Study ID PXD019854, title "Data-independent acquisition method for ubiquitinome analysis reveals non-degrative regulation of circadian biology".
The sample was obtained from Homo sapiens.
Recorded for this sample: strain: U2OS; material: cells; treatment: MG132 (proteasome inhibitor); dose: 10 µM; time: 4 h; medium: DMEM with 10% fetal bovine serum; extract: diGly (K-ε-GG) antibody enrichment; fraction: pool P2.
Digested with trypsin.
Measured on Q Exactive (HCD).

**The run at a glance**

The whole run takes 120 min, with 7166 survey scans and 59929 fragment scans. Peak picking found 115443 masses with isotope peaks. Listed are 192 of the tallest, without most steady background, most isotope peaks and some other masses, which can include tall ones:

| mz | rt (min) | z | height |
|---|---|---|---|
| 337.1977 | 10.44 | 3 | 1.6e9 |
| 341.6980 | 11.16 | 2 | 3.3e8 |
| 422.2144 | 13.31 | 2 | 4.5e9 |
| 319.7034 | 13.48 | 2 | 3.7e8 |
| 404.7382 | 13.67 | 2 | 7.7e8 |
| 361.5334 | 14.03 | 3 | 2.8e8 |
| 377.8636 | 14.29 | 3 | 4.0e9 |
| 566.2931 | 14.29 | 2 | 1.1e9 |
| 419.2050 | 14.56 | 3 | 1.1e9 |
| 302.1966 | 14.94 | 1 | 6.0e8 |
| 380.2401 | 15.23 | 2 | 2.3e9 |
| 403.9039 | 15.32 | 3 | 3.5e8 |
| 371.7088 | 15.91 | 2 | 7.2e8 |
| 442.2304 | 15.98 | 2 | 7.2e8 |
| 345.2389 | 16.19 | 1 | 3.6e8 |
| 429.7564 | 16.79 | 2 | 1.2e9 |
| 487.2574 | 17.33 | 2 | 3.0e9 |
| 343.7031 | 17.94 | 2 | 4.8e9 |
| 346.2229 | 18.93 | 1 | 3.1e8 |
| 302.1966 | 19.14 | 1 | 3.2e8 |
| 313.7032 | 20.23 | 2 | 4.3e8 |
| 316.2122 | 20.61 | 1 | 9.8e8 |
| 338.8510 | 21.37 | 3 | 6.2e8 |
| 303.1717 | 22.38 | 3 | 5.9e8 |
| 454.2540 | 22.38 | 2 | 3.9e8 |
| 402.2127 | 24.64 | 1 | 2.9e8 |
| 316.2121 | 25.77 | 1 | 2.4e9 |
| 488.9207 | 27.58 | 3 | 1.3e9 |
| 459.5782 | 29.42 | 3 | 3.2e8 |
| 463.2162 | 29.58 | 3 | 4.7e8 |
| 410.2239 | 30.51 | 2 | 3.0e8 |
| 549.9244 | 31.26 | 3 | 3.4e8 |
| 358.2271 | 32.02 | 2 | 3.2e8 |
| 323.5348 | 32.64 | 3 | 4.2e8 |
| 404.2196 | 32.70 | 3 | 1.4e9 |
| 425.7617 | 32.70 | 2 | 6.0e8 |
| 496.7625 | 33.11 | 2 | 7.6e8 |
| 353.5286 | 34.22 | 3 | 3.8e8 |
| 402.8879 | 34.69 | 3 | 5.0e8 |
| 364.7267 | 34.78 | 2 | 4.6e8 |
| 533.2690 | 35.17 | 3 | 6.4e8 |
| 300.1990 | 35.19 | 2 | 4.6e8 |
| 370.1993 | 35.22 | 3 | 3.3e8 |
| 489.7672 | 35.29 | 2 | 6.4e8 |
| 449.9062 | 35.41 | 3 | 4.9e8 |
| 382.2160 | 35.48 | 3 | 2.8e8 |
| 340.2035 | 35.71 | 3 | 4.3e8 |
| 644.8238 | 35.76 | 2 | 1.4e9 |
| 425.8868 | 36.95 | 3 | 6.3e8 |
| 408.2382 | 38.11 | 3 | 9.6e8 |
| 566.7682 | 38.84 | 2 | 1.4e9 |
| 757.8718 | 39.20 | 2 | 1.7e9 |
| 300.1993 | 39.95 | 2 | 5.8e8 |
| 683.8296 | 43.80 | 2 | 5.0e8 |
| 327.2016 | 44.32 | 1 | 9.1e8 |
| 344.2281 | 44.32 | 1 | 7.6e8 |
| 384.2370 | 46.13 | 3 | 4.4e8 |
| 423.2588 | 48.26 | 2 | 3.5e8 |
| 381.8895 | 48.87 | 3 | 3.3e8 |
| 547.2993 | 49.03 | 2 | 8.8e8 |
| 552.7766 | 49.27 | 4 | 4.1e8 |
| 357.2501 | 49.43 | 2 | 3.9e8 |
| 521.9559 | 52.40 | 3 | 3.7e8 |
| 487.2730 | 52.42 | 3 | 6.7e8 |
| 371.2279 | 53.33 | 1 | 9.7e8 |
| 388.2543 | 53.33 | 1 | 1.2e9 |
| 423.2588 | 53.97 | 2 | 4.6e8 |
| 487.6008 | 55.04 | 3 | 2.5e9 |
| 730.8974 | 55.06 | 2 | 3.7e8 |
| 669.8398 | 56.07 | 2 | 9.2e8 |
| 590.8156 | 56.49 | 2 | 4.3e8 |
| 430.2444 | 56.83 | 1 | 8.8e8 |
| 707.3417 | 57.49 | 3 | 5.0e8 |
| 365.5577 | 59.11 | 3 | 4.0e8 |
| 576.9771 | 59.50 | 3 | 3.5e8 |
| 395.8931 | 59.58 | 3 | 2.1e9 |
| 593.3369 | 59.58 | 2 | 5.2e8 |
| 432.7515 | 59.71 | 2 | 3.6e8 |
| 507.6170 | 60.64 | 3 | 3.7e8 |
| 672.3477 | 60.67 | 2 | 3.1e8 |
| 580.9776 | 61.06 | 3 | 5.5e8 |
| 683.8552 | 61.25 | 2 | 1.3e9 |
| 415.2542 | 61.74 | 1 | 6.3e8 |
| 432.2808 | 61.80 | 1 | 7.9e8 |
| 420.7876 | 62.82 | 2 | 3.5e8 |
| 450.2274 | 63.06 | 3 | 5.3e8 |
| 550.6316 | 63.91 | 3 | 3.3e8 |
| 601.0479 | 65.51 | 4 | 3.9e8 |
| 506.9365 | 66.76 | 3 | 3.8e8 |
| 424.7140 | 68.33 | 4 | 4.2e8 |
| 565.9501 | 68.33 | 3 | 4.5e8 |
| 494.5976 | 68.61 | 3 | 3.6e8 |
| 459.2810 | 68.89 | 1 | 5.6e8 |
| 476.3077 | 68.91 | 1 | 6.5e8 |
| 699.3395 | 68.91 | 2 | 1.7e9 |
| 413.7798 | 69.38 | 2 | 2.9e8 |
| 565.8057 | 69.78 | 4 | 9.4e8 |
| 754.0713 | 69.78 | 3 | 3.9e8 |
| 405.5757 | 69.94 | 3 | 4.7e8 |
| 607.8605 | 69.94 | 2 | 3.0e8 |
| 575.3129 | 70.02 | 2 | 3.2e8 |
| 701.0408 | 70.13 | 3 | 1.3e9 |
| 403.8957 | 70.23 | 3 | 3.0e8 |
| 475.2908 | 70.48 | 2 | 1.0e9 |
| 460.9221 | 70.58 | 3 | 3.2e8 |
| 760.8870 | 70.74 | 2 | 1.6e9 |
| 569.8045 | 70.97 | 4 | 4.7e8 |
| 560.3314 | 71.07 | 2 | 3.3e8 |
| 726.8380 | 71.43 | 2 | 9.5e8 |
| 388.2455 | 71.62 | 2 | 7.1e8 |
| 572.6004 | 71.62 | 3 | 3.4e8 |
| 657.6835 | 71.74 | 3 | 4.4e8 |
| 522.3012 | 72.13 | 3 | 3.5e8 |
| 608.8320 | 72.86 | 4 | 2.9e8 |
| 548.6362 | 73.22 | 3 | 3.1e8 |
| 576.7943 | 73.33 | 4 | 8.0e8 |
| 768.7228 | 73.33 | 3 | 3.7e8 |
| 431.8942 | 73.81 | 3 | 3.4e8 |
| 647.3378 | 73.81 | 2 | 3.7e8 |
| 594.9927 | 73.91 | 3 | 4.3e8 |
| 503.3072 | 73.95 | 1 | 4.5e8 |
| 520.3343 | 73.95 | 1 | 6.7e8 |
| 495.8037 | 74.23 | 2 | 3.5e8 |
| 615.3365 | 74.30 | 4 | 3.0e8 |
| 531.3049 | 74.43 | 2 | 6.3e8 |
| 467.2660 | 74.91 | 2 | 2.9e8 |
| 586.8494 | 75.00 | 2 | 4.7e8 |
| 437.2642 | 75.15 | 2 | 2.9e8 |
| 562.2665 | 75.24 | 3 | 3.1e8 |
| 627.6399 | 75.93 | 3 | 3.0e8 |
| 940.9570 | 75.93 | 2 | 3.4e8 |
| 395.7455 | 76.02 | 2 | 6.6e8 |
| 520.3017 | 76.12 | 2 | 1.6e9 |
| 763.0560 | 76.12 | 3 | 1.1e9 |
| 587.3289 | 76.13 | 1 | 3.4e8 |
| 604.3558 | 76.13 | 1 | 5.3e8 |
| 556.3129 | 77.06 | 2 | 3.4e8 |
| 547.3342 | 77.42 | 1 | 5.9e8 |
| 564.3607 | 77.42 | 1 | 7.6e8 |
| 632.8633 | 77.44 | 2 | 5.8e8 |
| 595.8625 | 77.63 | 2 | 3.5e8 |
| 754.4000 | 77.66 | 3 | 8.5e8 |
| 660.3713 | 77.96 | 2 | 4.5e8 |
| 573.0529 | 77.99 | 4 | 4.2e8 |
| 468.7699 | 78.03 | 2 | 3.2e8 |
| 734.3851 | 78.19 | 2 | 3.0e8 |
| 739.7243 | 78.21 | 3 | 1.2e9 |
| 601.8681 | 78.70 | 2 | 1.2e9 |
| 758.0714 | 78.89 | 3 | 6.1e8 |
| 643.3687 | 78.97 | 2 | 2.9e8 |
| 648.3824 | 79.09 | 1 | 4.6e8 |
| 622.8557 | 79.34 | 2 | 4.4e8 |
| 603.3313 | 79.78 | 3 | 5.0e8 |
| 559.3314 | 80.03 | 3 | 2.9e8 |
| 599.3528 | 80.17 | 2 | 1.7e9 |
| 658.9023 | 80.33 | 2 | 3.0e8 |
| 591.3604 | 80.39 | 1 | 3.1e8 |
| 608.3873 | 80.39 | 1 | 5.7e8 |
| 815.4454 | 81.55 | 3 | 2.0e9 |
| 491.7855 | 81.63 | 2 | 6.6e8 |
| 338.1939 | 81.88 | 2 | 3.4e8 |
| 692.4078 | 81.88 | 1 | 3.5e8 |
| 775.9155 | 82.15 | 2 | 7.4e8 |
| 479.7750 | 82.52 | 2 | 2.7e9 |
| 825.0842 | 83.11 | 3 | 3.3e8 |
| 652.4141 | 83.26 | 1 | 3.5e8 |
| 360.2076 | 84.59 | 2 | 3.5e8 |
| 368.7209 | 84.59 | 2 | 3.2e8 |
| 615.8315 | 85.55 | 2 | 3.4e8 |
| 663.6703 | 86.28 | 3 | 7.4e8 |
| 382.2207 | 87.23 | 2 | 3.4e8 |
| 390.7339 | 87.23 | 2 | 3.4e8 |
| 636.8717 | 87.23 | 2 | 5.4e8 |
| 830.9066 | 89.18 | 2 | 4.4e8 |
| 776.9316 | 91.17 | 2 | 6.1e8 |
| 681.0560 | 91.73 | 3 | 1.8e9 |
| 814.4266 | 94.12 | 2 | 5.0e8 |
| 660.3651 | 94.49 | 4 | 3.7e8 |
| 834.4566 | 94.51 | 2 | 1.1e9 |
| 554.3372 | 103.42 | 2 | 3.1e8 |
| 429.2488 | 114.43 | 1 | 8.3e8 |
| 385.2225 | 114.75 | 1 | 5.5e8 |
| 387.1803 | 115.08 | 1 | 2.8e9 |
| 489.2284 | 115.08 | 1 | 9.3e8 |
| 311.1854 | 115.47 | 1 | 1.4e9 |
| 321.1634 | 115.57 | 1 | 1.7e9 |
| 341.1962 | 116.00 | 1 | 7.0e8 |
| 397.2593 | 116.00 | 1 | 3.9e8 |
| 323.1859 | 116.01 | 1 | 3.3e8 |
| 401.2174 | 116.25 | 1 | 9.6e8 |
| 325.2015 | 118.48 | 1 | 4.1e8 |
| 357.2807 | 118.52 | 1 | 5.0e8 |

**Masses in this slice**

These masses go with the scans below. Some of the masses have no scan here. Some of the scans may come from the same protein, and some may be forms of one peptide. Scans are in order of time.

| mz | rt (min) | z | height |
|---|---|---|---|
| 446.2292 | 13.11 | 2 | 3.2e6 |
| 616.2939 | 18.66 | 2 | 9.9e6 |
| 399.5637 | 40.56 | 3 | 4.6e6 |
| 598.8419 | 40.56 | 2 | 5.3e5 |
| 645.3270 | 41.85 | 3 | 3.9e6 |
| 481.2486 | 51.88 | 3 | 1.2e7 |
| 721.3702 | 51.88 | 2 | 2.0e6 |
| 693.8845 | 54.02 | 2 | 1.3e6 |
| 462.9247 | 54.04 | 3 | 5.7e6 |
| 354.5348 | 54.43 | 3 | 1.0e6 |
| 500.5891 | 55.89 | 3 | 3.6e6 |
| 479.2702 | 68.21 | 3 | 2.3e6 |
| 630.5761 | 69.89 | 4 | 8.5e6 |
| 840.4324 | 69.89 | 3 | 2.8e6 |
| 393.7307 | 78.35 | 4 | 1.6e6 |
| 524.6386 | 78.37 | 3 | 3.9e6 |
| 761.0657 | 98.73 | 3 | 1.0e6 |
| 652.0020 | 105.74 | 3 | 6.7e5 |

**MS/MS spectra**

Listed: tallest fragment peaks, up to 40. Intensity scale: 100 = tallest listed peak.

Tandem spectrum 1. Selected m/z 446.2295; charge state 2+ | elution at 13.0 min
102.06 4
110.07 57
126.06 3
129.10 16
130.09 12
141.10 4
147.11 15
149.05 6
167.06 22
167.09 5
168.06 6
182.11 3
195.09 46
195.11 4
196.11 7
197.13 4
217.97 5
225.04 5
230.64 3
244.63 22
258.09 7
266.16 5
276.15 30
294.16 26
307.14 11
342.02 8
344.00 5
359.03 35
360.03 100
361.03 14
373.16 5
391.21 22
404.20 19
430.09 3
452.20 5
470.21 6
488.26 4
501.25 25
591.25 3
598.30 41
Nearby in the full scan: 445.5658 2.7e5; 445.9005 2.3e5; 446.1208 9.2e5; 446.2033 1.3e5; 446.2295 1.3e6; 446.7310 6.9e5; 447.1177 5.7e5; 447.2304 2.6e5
Assigned peaks: 110.07 is Imm-H, 129.10 is y1-H2O, 130.09 is y1-NH3, 147.11 is y1, 167.09 is a2, 195.09 is b2, 195.11 is int PP, 196.11 is b4++, 197.13 is int VP, 244.63 is b5++, 258.09 is int PC(+57.02), 266.16 is a3, 276.15 is b3-H2O, 294.16 is b3, 307.14 is y2, 391.21 is b4, 404.20 is y3, 452.20 is int PPPC(+57.02), 488.26 is b5, 501.25 is y4, 598.30 is y5
Proposed peptide: HGVPPPC(+57.02)K
Confidence: very high
Protein: Tyrosine-protein phosphatase non-receptor type 23 (PTPN23, Q9H3S7)

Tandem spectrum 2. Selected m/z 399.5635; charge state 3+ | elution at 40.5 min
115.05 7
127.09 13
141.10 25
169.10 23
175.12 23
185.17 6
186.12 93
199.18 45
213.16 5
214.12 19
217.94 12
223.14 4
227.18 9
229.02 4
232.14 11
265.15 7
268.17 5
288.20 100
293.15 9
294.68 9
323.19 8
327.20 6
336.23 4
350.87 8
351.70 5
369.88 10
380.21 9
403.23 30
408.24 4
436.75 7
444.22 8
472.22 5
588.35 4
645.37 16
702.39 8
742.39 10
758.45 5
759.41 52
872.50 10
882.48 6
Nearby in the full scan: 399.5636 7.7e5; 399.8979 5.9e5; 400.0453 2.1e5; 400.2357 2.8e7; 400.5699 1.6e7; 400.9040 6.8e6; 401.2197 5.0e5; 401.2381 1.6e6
Assigned peaks: 175.12 is y1, 232.14 is y2, 444.22 is y4
Proposed peptide: K(+114.04)GIQVLPDGR
Confidence: moderate
Protein: CCR4-NOT transcription complex subunit 2 (CNOT2, Q9NZN8), if the peptide is right

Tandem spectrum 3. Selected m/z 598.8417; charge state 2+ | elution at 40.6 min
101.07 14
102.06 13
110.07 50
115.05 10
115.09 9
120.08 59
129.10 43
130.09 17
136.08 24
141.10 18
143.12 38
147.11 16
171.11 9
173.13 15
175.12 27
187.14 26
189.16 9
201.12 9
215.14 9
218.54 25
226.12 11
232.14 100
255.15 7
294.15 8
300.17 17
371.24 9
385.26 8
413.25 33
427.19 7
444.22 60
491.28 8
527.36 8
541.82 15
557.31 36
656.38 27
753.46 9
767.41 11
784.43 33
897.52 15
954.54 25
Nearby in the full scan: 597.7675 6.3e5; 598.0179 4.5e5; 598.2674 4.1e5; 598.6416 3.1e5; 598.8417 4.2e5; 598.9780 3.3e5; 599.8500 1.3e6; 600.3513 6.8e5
Assigned peaks: 101.07 is Imm-Q, 143.12 is int GI-CO, 171.11 is int GI, 175.12 is y1, 232.14 is y2, 300.17 is b2, 385.26 is a3, 413.25 is b3, 427.19 is y4-NH3, 444.22 is y4, 557.31 is y5, 656.38 is y6, 753.46 is b6, 767.41 is y7-NH3, 784.43 is y7, 897.52 is y8, 954.54 is y9
Proposed peptide: K(+114.04)GIQVLPDGR
Confidence: very high
Protein: CCR4-NOT transcription complex subunit 2 (CNOT2, Q9NZN8)

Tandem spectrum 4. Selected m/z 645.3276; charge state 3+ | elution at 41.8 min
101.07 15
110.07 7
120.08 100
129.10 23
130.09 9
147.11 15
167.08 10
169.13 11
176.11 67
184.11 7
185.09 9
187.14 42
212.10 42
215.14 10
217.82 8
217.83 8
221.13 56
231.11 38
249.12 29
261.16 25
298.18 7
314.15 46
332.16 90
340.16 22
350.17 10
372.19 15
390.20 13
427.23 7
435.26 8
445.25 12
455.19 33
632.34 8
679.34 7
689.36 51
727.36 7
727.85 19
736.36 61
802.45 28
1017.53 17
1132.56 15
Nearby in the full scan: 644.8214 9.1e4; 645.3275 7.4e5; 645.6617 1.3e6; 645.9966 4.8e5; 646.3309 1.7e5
Assigned peaks: 101.07 is Imm-Q, 120.08 is Imm-F, 129.10 is y1-H2O, 130.09 is y1-NH3, 147.11 is y1, 184.11 is int PN-CO, 187.14 is int TI-CO, 212.10 is int PN, 215.14 is int TI, 221.13 is a2, 231.11 is b2-H2O, 249.12 is b2, 261.16 is y2, 332.16 is b3-H2O, 340.16 is int PNQ, 350.17 is b3, 372.19 is y3-H2O, 390.20 is y3, 445.25 is b4-H2O, 455.19 is int PNQD, 632.34 is y4, 689.36 is y5, 727.36 is y12-H2O++, 727.85 is y12-NH3++, 736.36 is y12++, 802.45 is y6, 1017.53 is y8, 1132.56 is y9
Proposed peptide: FTTIPNQDSQLGK(+114.04)ENK
Confidence: very high
Protein: DEP domain-containing protein 7 (DEPDC7, Q96QD5)

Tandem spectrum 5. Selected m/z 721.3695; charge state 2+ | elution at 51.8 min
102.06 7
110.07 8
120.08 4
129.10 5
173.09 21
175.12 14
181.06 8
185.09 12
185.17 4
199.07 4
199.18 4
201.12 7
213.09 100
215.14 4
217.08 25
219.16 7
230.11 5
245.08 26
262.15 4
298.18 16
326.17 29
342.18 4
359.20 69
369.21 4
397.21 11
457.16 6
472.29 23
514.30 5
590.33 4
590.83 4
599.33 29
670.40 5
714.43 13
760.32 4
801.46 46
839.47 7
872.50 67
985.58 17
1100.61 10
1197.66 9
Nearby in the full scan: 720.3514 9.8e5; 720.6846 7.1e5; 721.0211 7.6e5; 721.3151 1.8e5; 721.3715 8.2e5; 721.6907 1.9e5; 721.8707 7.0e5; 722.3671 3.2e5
Assigned peaks: 102.06 is Imm-E, 175.12 is y1, 185.09 is int PS, 213.09 is int PD, 217.08 is a2, 245.08 is b2, 262.15 is y2, 298.18 is int IPS, 326.17 is int PDI, 342.18 is y3-NH3, 359.20 is y3, 397.21 is int PDIA, 457.16 is b4, 472.29 is y4, 514.30 is int IASK(+114.04), 590.33 is y10-H2O++, 590.83 is y10-H2O++ isotope, 599.33 is y10++, 714.43 is y5, 801.46 is y6, 872.50 is y7, 985.58 is y8, 1100.61 is y9, 1197.66 is y10
Proposed peptide: DEPDIASK(+114.04)IPSR
Confidence: very high
Protein: Protein ITPRID2 (ITPRID2, P28290)

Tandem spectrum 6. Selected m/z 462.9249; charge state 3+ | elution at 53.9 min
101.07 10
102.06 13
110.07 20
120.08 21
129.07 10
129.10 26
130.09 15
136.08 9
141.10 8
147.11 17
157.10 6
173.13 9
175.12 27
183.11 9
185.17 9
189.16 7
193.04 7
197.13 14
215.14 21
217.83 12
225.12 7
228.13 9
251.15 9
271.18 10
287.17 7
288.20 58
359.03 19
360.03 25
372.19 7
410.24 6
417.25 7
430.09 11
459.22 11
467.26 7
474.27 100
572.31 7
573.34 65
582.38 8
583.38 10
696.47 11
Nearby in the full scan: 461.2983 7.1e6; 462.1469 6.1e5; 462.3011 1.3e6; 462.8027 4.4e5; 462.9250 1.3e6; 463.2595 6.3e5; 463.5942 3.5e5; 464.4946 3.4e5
Assigned peaks: 102.06 is a1, 129.10 is int VG-CO, 157.10 is int VG, 175.12 is y1, 215.14 is a2, 225.12 is b2-H2O, 271.18 is y2-NH3, 287.17 is y5++, 288.20 is y2, 372.19 is int K(+114.04)E, 417.25 is y3, 459.22 is int K(+114.04)ES, 467.26 is b3-H2O, 474.27 is y4, 572.31 is int IK(+114.04)ES, 573.34 is y5
Proposed peptide: EIK(+114.04)ESIVGEIR
Confidence: very high
Protein: Protein ITPRID2 (ITPRID2, P28290)

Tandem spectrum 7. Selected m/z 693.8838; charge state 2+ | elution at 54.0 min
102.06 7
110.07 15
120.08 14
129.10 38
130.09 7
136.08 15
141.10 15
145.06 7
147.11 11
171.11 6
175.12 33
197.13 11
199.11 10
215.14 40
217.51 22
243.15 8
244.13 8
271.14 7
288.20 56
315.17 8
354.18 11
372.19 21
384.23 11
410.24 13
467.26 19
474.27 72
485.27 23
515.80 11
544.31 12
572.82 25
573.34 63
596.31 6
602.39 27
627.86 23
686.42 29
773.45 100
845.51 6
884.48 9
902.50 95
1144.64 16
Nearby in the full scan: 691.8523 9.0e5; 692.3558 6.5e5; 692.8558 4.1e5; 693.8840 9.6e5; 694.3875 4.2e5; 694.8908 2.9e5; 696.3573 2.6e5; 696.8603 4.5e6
Same neutral mass as scan 6, at another charge and at about the same time. Shared peaks include scan 6's y1, y2, y4 and y5.
Assigned peaks: 102.06 is a1, 175.12 is y1, 215.14 is a2, 288.20 is y2, 354.18 is int K(+114.04)E-H2O, 372.19 is int K(+114.04)E, 467.26 is b3-H2O, 474.27 is y4, 485.27 is b3, 572.82 is y9++, 573.34 is y5, 596.31 is b4-H2O, 686.42 is y6, 773.45 is y7, 884.48 is y8-H2O, 902.50 is y8, 1144.64 is y9
Proposed peptide: EIK(+114.04)ESIVGEIR
Confidence: very high
Protein: Protein ITPRID2 (ITPRID2, P28290)

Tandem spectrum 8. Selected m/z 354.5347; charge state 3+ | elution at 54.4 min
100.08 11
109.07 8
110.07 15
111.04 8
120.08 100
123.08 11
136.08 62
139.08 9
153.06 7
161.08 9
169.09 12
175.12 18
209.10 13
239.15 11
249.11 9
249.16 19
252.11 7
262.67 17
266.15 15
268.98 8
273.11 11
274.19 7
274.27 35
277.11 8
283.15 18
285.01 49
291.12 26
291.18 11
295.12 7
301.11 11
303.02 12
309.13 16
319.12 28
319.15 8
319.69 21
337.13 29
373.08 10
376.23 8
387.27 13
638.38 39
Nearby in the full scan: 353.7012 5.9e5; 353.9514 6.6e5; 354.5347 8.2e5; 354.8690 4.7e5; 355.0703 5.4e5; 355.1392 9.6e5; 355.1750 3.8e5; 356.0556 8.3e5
Assigned peaks: 110.07 is Imm-H, 120.08 is Imm-F, 136.08 is Imm-Y, 175.12 is y1, 252.11 is int GGH, 262.67 is y4++, 274.19 is y2, 283.15 is a2, 291.18 is y5++, 319.69 is y6++, 376.23 is y7++, 387.27 is y3, 638.38 is y6
Proposed peptide: FYIGGHLVR
Confidence: very high
Protein: Alpha-(1,6)-fucosyltransferase (FUT8, Q9BYC5)

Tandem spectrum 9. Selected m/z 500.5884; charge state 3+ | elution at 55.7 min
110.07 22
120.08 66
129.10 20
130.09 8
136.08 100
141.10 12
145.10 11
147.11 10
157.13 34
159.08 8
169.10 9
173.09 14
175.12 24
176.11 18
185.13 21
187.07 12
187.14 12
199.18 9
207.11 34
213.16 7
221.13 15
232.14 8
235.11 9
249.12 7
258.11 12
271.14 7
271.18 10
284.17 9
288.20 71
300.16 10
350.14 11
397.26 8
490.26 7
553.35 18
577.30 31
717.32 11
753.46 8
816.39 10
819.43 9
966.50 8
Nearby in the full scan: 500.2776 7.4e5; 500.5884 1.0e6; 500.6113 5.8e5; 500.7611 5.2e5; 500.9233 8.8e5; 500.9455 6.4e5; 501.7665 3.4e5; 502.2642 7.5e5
Assigned peaks: 120.08 is Imm-F, 136.08 is Imm-Y, 157.13 is int AL-CO, 159.08 is int AD-CO, 175.12 is y1, 185.13 is int AL, 187.07 is int AD, 207.11 is a2, 235.11 is b2, 258.11 is int ADA, 271.18 is y2-NH3, 288.20 is y2, 300.16 is int DAL, 350.14 is b3, 490.26 is y4, 577.30 is y5, 819.43 is y6, 966.50 is y7
Proposed peptide: YADALFK(+114.04)SSDIR
Confidence: very high
Protein: DEP domain-containing protein 7 (DEPDC7, Q96QD5)

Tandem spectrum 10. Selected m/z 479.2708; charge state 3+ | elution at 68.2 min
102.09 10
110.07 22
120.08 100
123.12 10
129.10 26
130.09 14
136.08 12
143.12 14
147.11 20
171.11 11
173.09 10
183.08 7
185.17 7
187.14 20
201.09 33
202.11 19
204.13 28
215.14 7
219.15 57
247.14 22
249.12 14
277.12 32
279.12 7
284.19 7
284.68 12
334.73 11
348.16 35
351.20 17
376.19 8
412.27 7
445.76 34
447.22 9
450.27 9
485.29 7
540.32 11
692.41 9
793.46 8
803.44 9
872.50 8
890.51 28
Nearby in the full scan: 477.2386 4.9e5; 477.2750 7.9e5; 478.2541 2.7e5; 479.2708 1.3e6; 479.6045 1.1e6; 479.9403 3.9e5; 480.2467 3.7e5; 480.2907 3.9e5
Assigned peaks: 120.08 is Imm-F, 129.10 is y1-H2O, 130.09 is y1-NH3, 143.12 is int AV-CO, 147.11 is y1, 171.11 is int AV, 173.09 is int EA-CO, 183.08 is int EA-H2O, 201.09 is int EA, 204.13 is y2, 219.15 is a2, 247.14 is b2, 249.12 is int FE-CO, 277.12 is int FE, 348.16 is int FEA, 351.20 is y3, 376.19 is b3, 445.76 is y7++, 447.22 is b4, 450.27 is y4, 540.32 is int VPTK(+114.04), 692.41 is y5, 793.46 is y6, 872.50 is y7-H2O, 890.51 is y7
Proposed peptide: VFEAVPTK(+114.04)VFGK
Confidence: very high
Protein: DEP domain-containing protein 7 (DEPDC7, Q96QD5)

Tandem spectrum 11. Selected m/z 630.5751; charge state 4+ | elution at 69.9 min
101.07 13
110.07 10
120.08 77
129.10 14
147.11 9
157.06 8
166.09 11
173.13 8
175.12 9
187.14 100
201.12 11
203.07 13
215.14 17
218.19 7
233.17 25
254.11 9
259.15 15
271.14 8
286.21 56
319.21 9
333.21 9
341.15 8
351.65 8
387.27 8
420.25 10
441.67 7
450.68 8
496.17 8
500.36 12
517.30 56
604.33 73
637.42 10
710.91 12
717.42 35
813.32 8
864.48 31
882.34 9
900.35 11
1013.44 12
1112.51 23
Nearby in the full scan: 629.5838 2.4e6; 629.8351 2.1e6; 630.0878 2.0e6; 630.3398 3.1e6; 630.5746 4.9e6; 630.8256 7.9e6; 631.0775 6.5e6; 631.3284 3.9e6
Assigned peaks: 101.07 is Imm-Q, 110.07 is Imm-H, 120.08 is Imm-F, 129.10 is y1-H2O, 147.11 is y1, 173.13 is int SL-CO, 187.14 is int TI-CO, 201.12 is int SL, 215.14 is int TI, 259.15 is y5++, 333.21 is y3, 420.25 is y4, 441.67 is b8-H2O++, 450.68 is b8++, 517.30 is y5, 604.33 is y6, 717.42 is y7, 813.32 is b7, 864.48 is y8, 882.34 is b8-H2O, 900.35 is b8, 1013.44 is b9, 1112.51 is b10
Proposed peptide: VM(+15.99)EHDGQSLVK(+114.04)STIFISPSSVK
Confidence: very high
Protein: Protein ITPRID2 (ITPRID2, P28290)

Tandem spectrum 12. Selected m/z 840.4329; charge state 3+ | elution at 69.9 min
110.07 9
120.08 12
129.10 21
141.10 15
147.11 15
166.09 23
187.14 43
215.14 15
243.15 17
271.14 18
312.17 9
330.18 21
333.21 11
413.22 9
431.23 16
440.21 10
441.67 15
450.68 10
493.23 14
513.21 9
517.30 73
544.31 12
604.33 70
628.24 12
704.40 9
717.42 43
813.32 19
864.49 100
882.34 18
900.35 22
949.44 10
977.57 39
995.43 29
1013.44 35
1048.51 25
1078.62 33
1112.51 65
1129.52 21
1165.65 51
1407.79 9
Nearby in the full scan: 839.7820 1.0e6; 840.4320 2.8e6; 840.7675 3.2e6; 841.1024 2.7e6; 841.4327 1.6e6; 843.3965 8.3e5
The same neutral mass as scan 11, at another charge and at about the same time. Recurring here: scan 11's b9, b10, y1, y3, y5, y6, y7 and y8.
Assigned peaks: 110.07 is Imm-H, 120.08 is Imm-F, 129.10 is y1-H2O, 147.11 is y1, 187.14 is int TI-CO, 215.14 is int TI, 312.17 is int K(+114.04)S-H2O, 330.18 is int K(+114.04)S, 333.21 is y3, 413.22 is int K(+114.04)ST-H2O, 431.23 is int K(+114.04)ST, 441.67 is b8-H2O++, 450.68 is b8++, 513.21 is b4, 517.30 is y5, 544.31 is int K(+114.04)STI, 604.33 is y6, 628.24 is b5, 704.40 is y12++, 717.42 is y7, 813.32 is b7, 864.49 is y8, 882.34 is b8-H2O, 900.35 is b8, 949.44 is b9-CH4SO, 977.57 is y9, 995.43 is b9-H2O, 1013.44 is b9, 1048.51 is b10-CH4SO, 1078.62 is y10, 1112.51 is b10, 1165.65 is y11, 1407.79 is y12
Proposed peptide: VM(+15.99)EHDGQSLVK(+114.04)STIFISPSSVK
Confidence: very high
Protein: Protein ITPRID2 (ITPRID2, P28290)

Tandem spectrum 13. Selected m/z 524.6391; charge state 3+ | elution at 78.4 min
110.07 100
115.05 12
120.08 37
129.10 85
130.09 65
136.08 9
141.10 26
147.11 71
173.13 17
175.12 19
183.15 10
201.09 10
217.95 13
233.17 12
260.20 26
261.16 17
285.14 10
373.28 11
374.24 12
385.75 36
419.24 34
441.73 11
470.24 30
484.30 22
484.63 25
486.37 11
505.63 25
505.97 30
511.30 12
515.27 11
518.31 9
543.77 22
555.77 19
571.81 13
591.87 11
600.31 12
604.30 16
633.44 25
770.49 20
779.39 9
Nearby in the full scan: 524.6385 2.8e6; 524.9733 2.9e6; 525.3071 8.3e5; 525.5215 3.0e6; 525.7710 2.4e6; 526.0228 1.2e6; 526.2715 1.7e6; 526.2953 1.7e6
Assigned peaks: 110.07 is Imm-H, 120.08 is Imm-F, 129.10 is y1-H2O, 130.09 is y1-NH3, 147.11 is y1, 201.09 is int AE, 233.17 is int FL-CO, 260.20 is y2, 261.16 is int FL, 285.14 is int HF, 373.28 is y3, 374.24 is int FLL, 385.75 is y6++, 470.24 is b7++, 486.37 is y4, 511.30 is int HFLL, 543.77 is b8++, 591.87 is y10++, 600.31 is b9++, 633.44 is y5, 770.49 is y6
Proposed peptide: K(+114.04)M(+15.99)AELVHFLLLK
Confidence: very high
Protein: Melanoma-associated antigen 12 (MAGEA12, P43365)

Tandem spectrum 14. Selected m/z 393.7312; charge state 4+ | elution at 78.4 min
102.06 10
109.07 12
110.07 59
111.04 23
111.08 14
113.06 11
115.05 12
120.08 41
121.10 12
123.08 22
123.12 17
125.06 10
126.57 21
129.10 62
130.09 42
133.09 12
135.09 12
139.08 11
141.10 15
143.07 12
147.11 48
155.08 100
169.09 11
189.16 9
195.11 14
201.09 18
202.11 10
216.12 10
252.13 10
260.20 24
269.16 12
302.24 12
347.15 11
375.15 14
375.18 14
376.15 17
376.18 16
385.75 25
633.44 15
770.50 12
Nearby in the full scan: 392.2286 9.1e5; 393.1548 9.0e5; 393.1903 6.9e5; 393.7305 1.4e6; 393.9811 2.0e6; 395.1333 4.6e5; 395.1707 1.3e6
Same neutral mass as scan 13, at another charge and at about the same time. The peaks in common include scan 13's y1, y2, y5, y6 and y6++.
Assigned peaks: 102.06 is Imm-E, 110.07 is Imm-H, 120.08 is Imm-F, 129.10 is y1-H2O, 130.09 is y1-NH3, 147.11 is y1, 260.20 is y2, 385.75 is y6++, 633.44 is y5, 770.50 is y6
Proposed peptide: K(+114.04)M(+15.99)AELVHFLLLK
Confidence: high
Protein: Melanoma-associated antigen 12 (MAGEA12, P43365)

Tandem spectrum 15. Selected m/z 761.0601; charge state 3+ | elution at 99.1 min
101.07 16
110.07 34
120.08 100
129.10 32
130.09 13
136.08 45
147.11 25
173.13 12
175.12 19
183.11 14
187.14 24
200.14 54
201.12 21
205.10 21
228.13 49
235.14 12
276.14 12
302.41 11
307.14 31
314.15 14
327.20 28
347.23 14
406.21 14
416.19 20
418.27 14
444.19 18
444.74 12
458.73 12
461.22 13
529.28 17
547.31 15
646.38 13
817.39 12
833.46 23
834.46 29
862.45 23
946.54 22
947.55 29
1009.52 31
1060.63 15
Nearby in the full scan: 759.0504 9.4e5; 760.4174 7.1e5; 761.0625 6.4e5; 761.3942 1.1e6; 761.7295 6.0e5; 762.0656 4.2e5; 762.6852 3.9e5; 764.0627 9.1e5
Assigned peaks: 101.07 is Imm-Q, 120.08 is Imm-F, 129.10 is y1-H2O, 130.09 is y1-NH3, 147.11 is y1, 200.14 is a2, 201.12 is y4-NH3++, 228.13 is b2, 327.20 is b3, 347.23 is y3, 418.27 is y4, 547.31 is y5, 646.38 is y6, 817.39 is b7, 862.45 is y8, 1009.52 is y9
Proposed peptide: NLVQSM(+15.99)QVLSGVFTDVEASLK
Confidence: high
Protein: Tyrosine-protein phosphatase non-receptor type 23 (PTPN23, Q9H3S7)
Further peaks fit a co-eluting peptide: FGANAILGVSLAVC(+57.02)K (2+), giving 205.10 is b2, 276.14 is b3, 307.14 is y2, 406.21 is y3, 461.22 is b5, 833.46 is y8, 946.54 is y9

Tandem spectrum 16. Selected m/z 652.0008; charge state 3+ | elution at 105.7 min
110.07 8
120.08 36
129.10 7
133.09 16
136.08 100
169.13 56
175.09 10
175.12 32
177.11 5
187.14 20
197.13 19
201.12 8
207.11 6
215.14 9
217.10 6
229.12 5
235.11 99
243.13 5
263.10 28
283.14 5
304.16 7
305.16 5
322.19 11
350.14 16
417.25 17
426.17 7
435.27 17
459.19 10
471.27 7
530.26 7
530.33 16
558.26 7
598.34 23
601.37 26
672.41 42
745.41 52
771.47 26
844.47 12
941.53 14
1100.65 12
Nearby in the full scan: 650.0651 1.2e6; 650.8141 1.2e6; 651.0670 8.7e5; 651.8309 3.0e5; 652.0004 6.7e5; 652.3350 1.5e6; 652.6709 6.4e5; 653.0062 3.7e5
Assigned peaks: 120.08 is Imm-F, 136.08 is Imm-Y, 175.12 is y1, 201.12 is int DL-CO, 215.14 is int LE-CO, 229.12 is int DL, 235.11 is a2, 243.13 is int LE, 263.10 is b2, 304.16 is y2, 350.14 is int YAD, 417.25 is y3, 426.17 is b3, 530.33 is y4, 601.37 is y5, 672.41 is y6, 771.47 is y7, 1100.65 is y9
Proposed peptide: DFYADLESK(+114.04)VAALLER
Confidence: very high
Protein: Tyrosine-protein phosphatase non-receptor type 23 (PTPN23, Q9H3S7)

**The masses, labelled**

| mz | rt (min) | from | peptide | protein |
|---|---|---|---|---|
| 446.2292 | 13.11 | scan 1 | HGVPPPC(+57.02)K | PTPN23 |
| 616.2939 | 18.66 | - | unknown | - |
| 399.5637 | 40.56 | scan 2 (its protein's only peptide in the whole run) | K(+114.04)GIQVLPDGR (uncertain) | CNOT2, if the peptide is right (rests on one peptide) |
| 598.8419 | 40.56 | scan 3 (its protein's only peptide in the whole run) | K(+114.04)GIQVLPDGR | CNOT2 (rests on one peptide) |
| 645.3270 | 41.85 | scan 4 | FTTIPNQDSQLGK(+114.04)ENK | DEPDC7 |
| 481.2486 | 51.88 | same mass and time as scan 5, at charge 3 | DEPDIASK(+114.04)IPSR | ITPRID2 |
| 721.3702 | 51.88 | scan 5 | DEPDIASK(+114.04)IPSR | ITPRID2 |
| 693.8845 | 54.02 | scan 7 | EIK(+114.04)ESIVGEIR | ITPRID2 |
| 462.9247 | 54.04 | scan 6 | EIK(+114.04)ESIVGEIR | ITPRID2 |
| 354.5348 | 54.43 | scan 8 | FYIGGHLVR | FUT8 |
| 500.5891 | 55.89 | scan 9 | YADALFK(+114.04)SSDIR | DEPDC7 |
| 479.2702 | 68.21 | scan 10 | VFEAVPTK(+114.04)VFGK | DEPDC7 |
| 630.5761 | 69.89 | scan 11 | VM(+15.99)EHDGQSLVK(+114.04)STIFISPSSVK | ITPRID2 |
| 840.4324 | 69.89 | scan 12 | VM(+15.99)EHDGQSLVK(+114.04)STIFISPSSVK | ITPRID2 |
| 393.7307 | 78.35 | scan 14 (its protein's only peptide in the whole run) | K(+114.04)M(+15.99)AELVHFLLLK | MAGEA12 (rests on one peptide) |
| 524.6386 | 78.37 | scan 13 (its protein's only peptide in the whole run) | K(+114.04)M(+15.99)AELVHFLLLK | MAGEA12 (rests on one peptide) |
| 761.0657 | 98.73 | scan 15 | NLVQSM(+15.99)QVLSGVFTDVEASLK | PTPN23 |
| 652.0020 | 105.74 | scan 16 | DFYADLESK(+114.04)VAALLER | PTPN23 |

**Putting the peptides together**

- Scans 1, 15 and 16: 3 peptides of Tyrosine-protein phosphatase non-receptor type 23 (PTPN23, Q9H3S7). These scans cover residues 437-457, 677-692 and 1460-1467 of its 1636 residues.
- Scans 4, 9 and 10: 3 peptides of DEP domain-containing protein 7 (DEPDC7, Q96QD5). These scans cover residues 107-118, 134-149 and 156-167 of its 511 residues.
- Scans 5, 6, 7, 11 and 12: 3 peptides of Protein ITPRID2 (ITPRID2, P28290). These scans cover residues 192-203, 787-808 and 1225-1235 of its 1259 residues.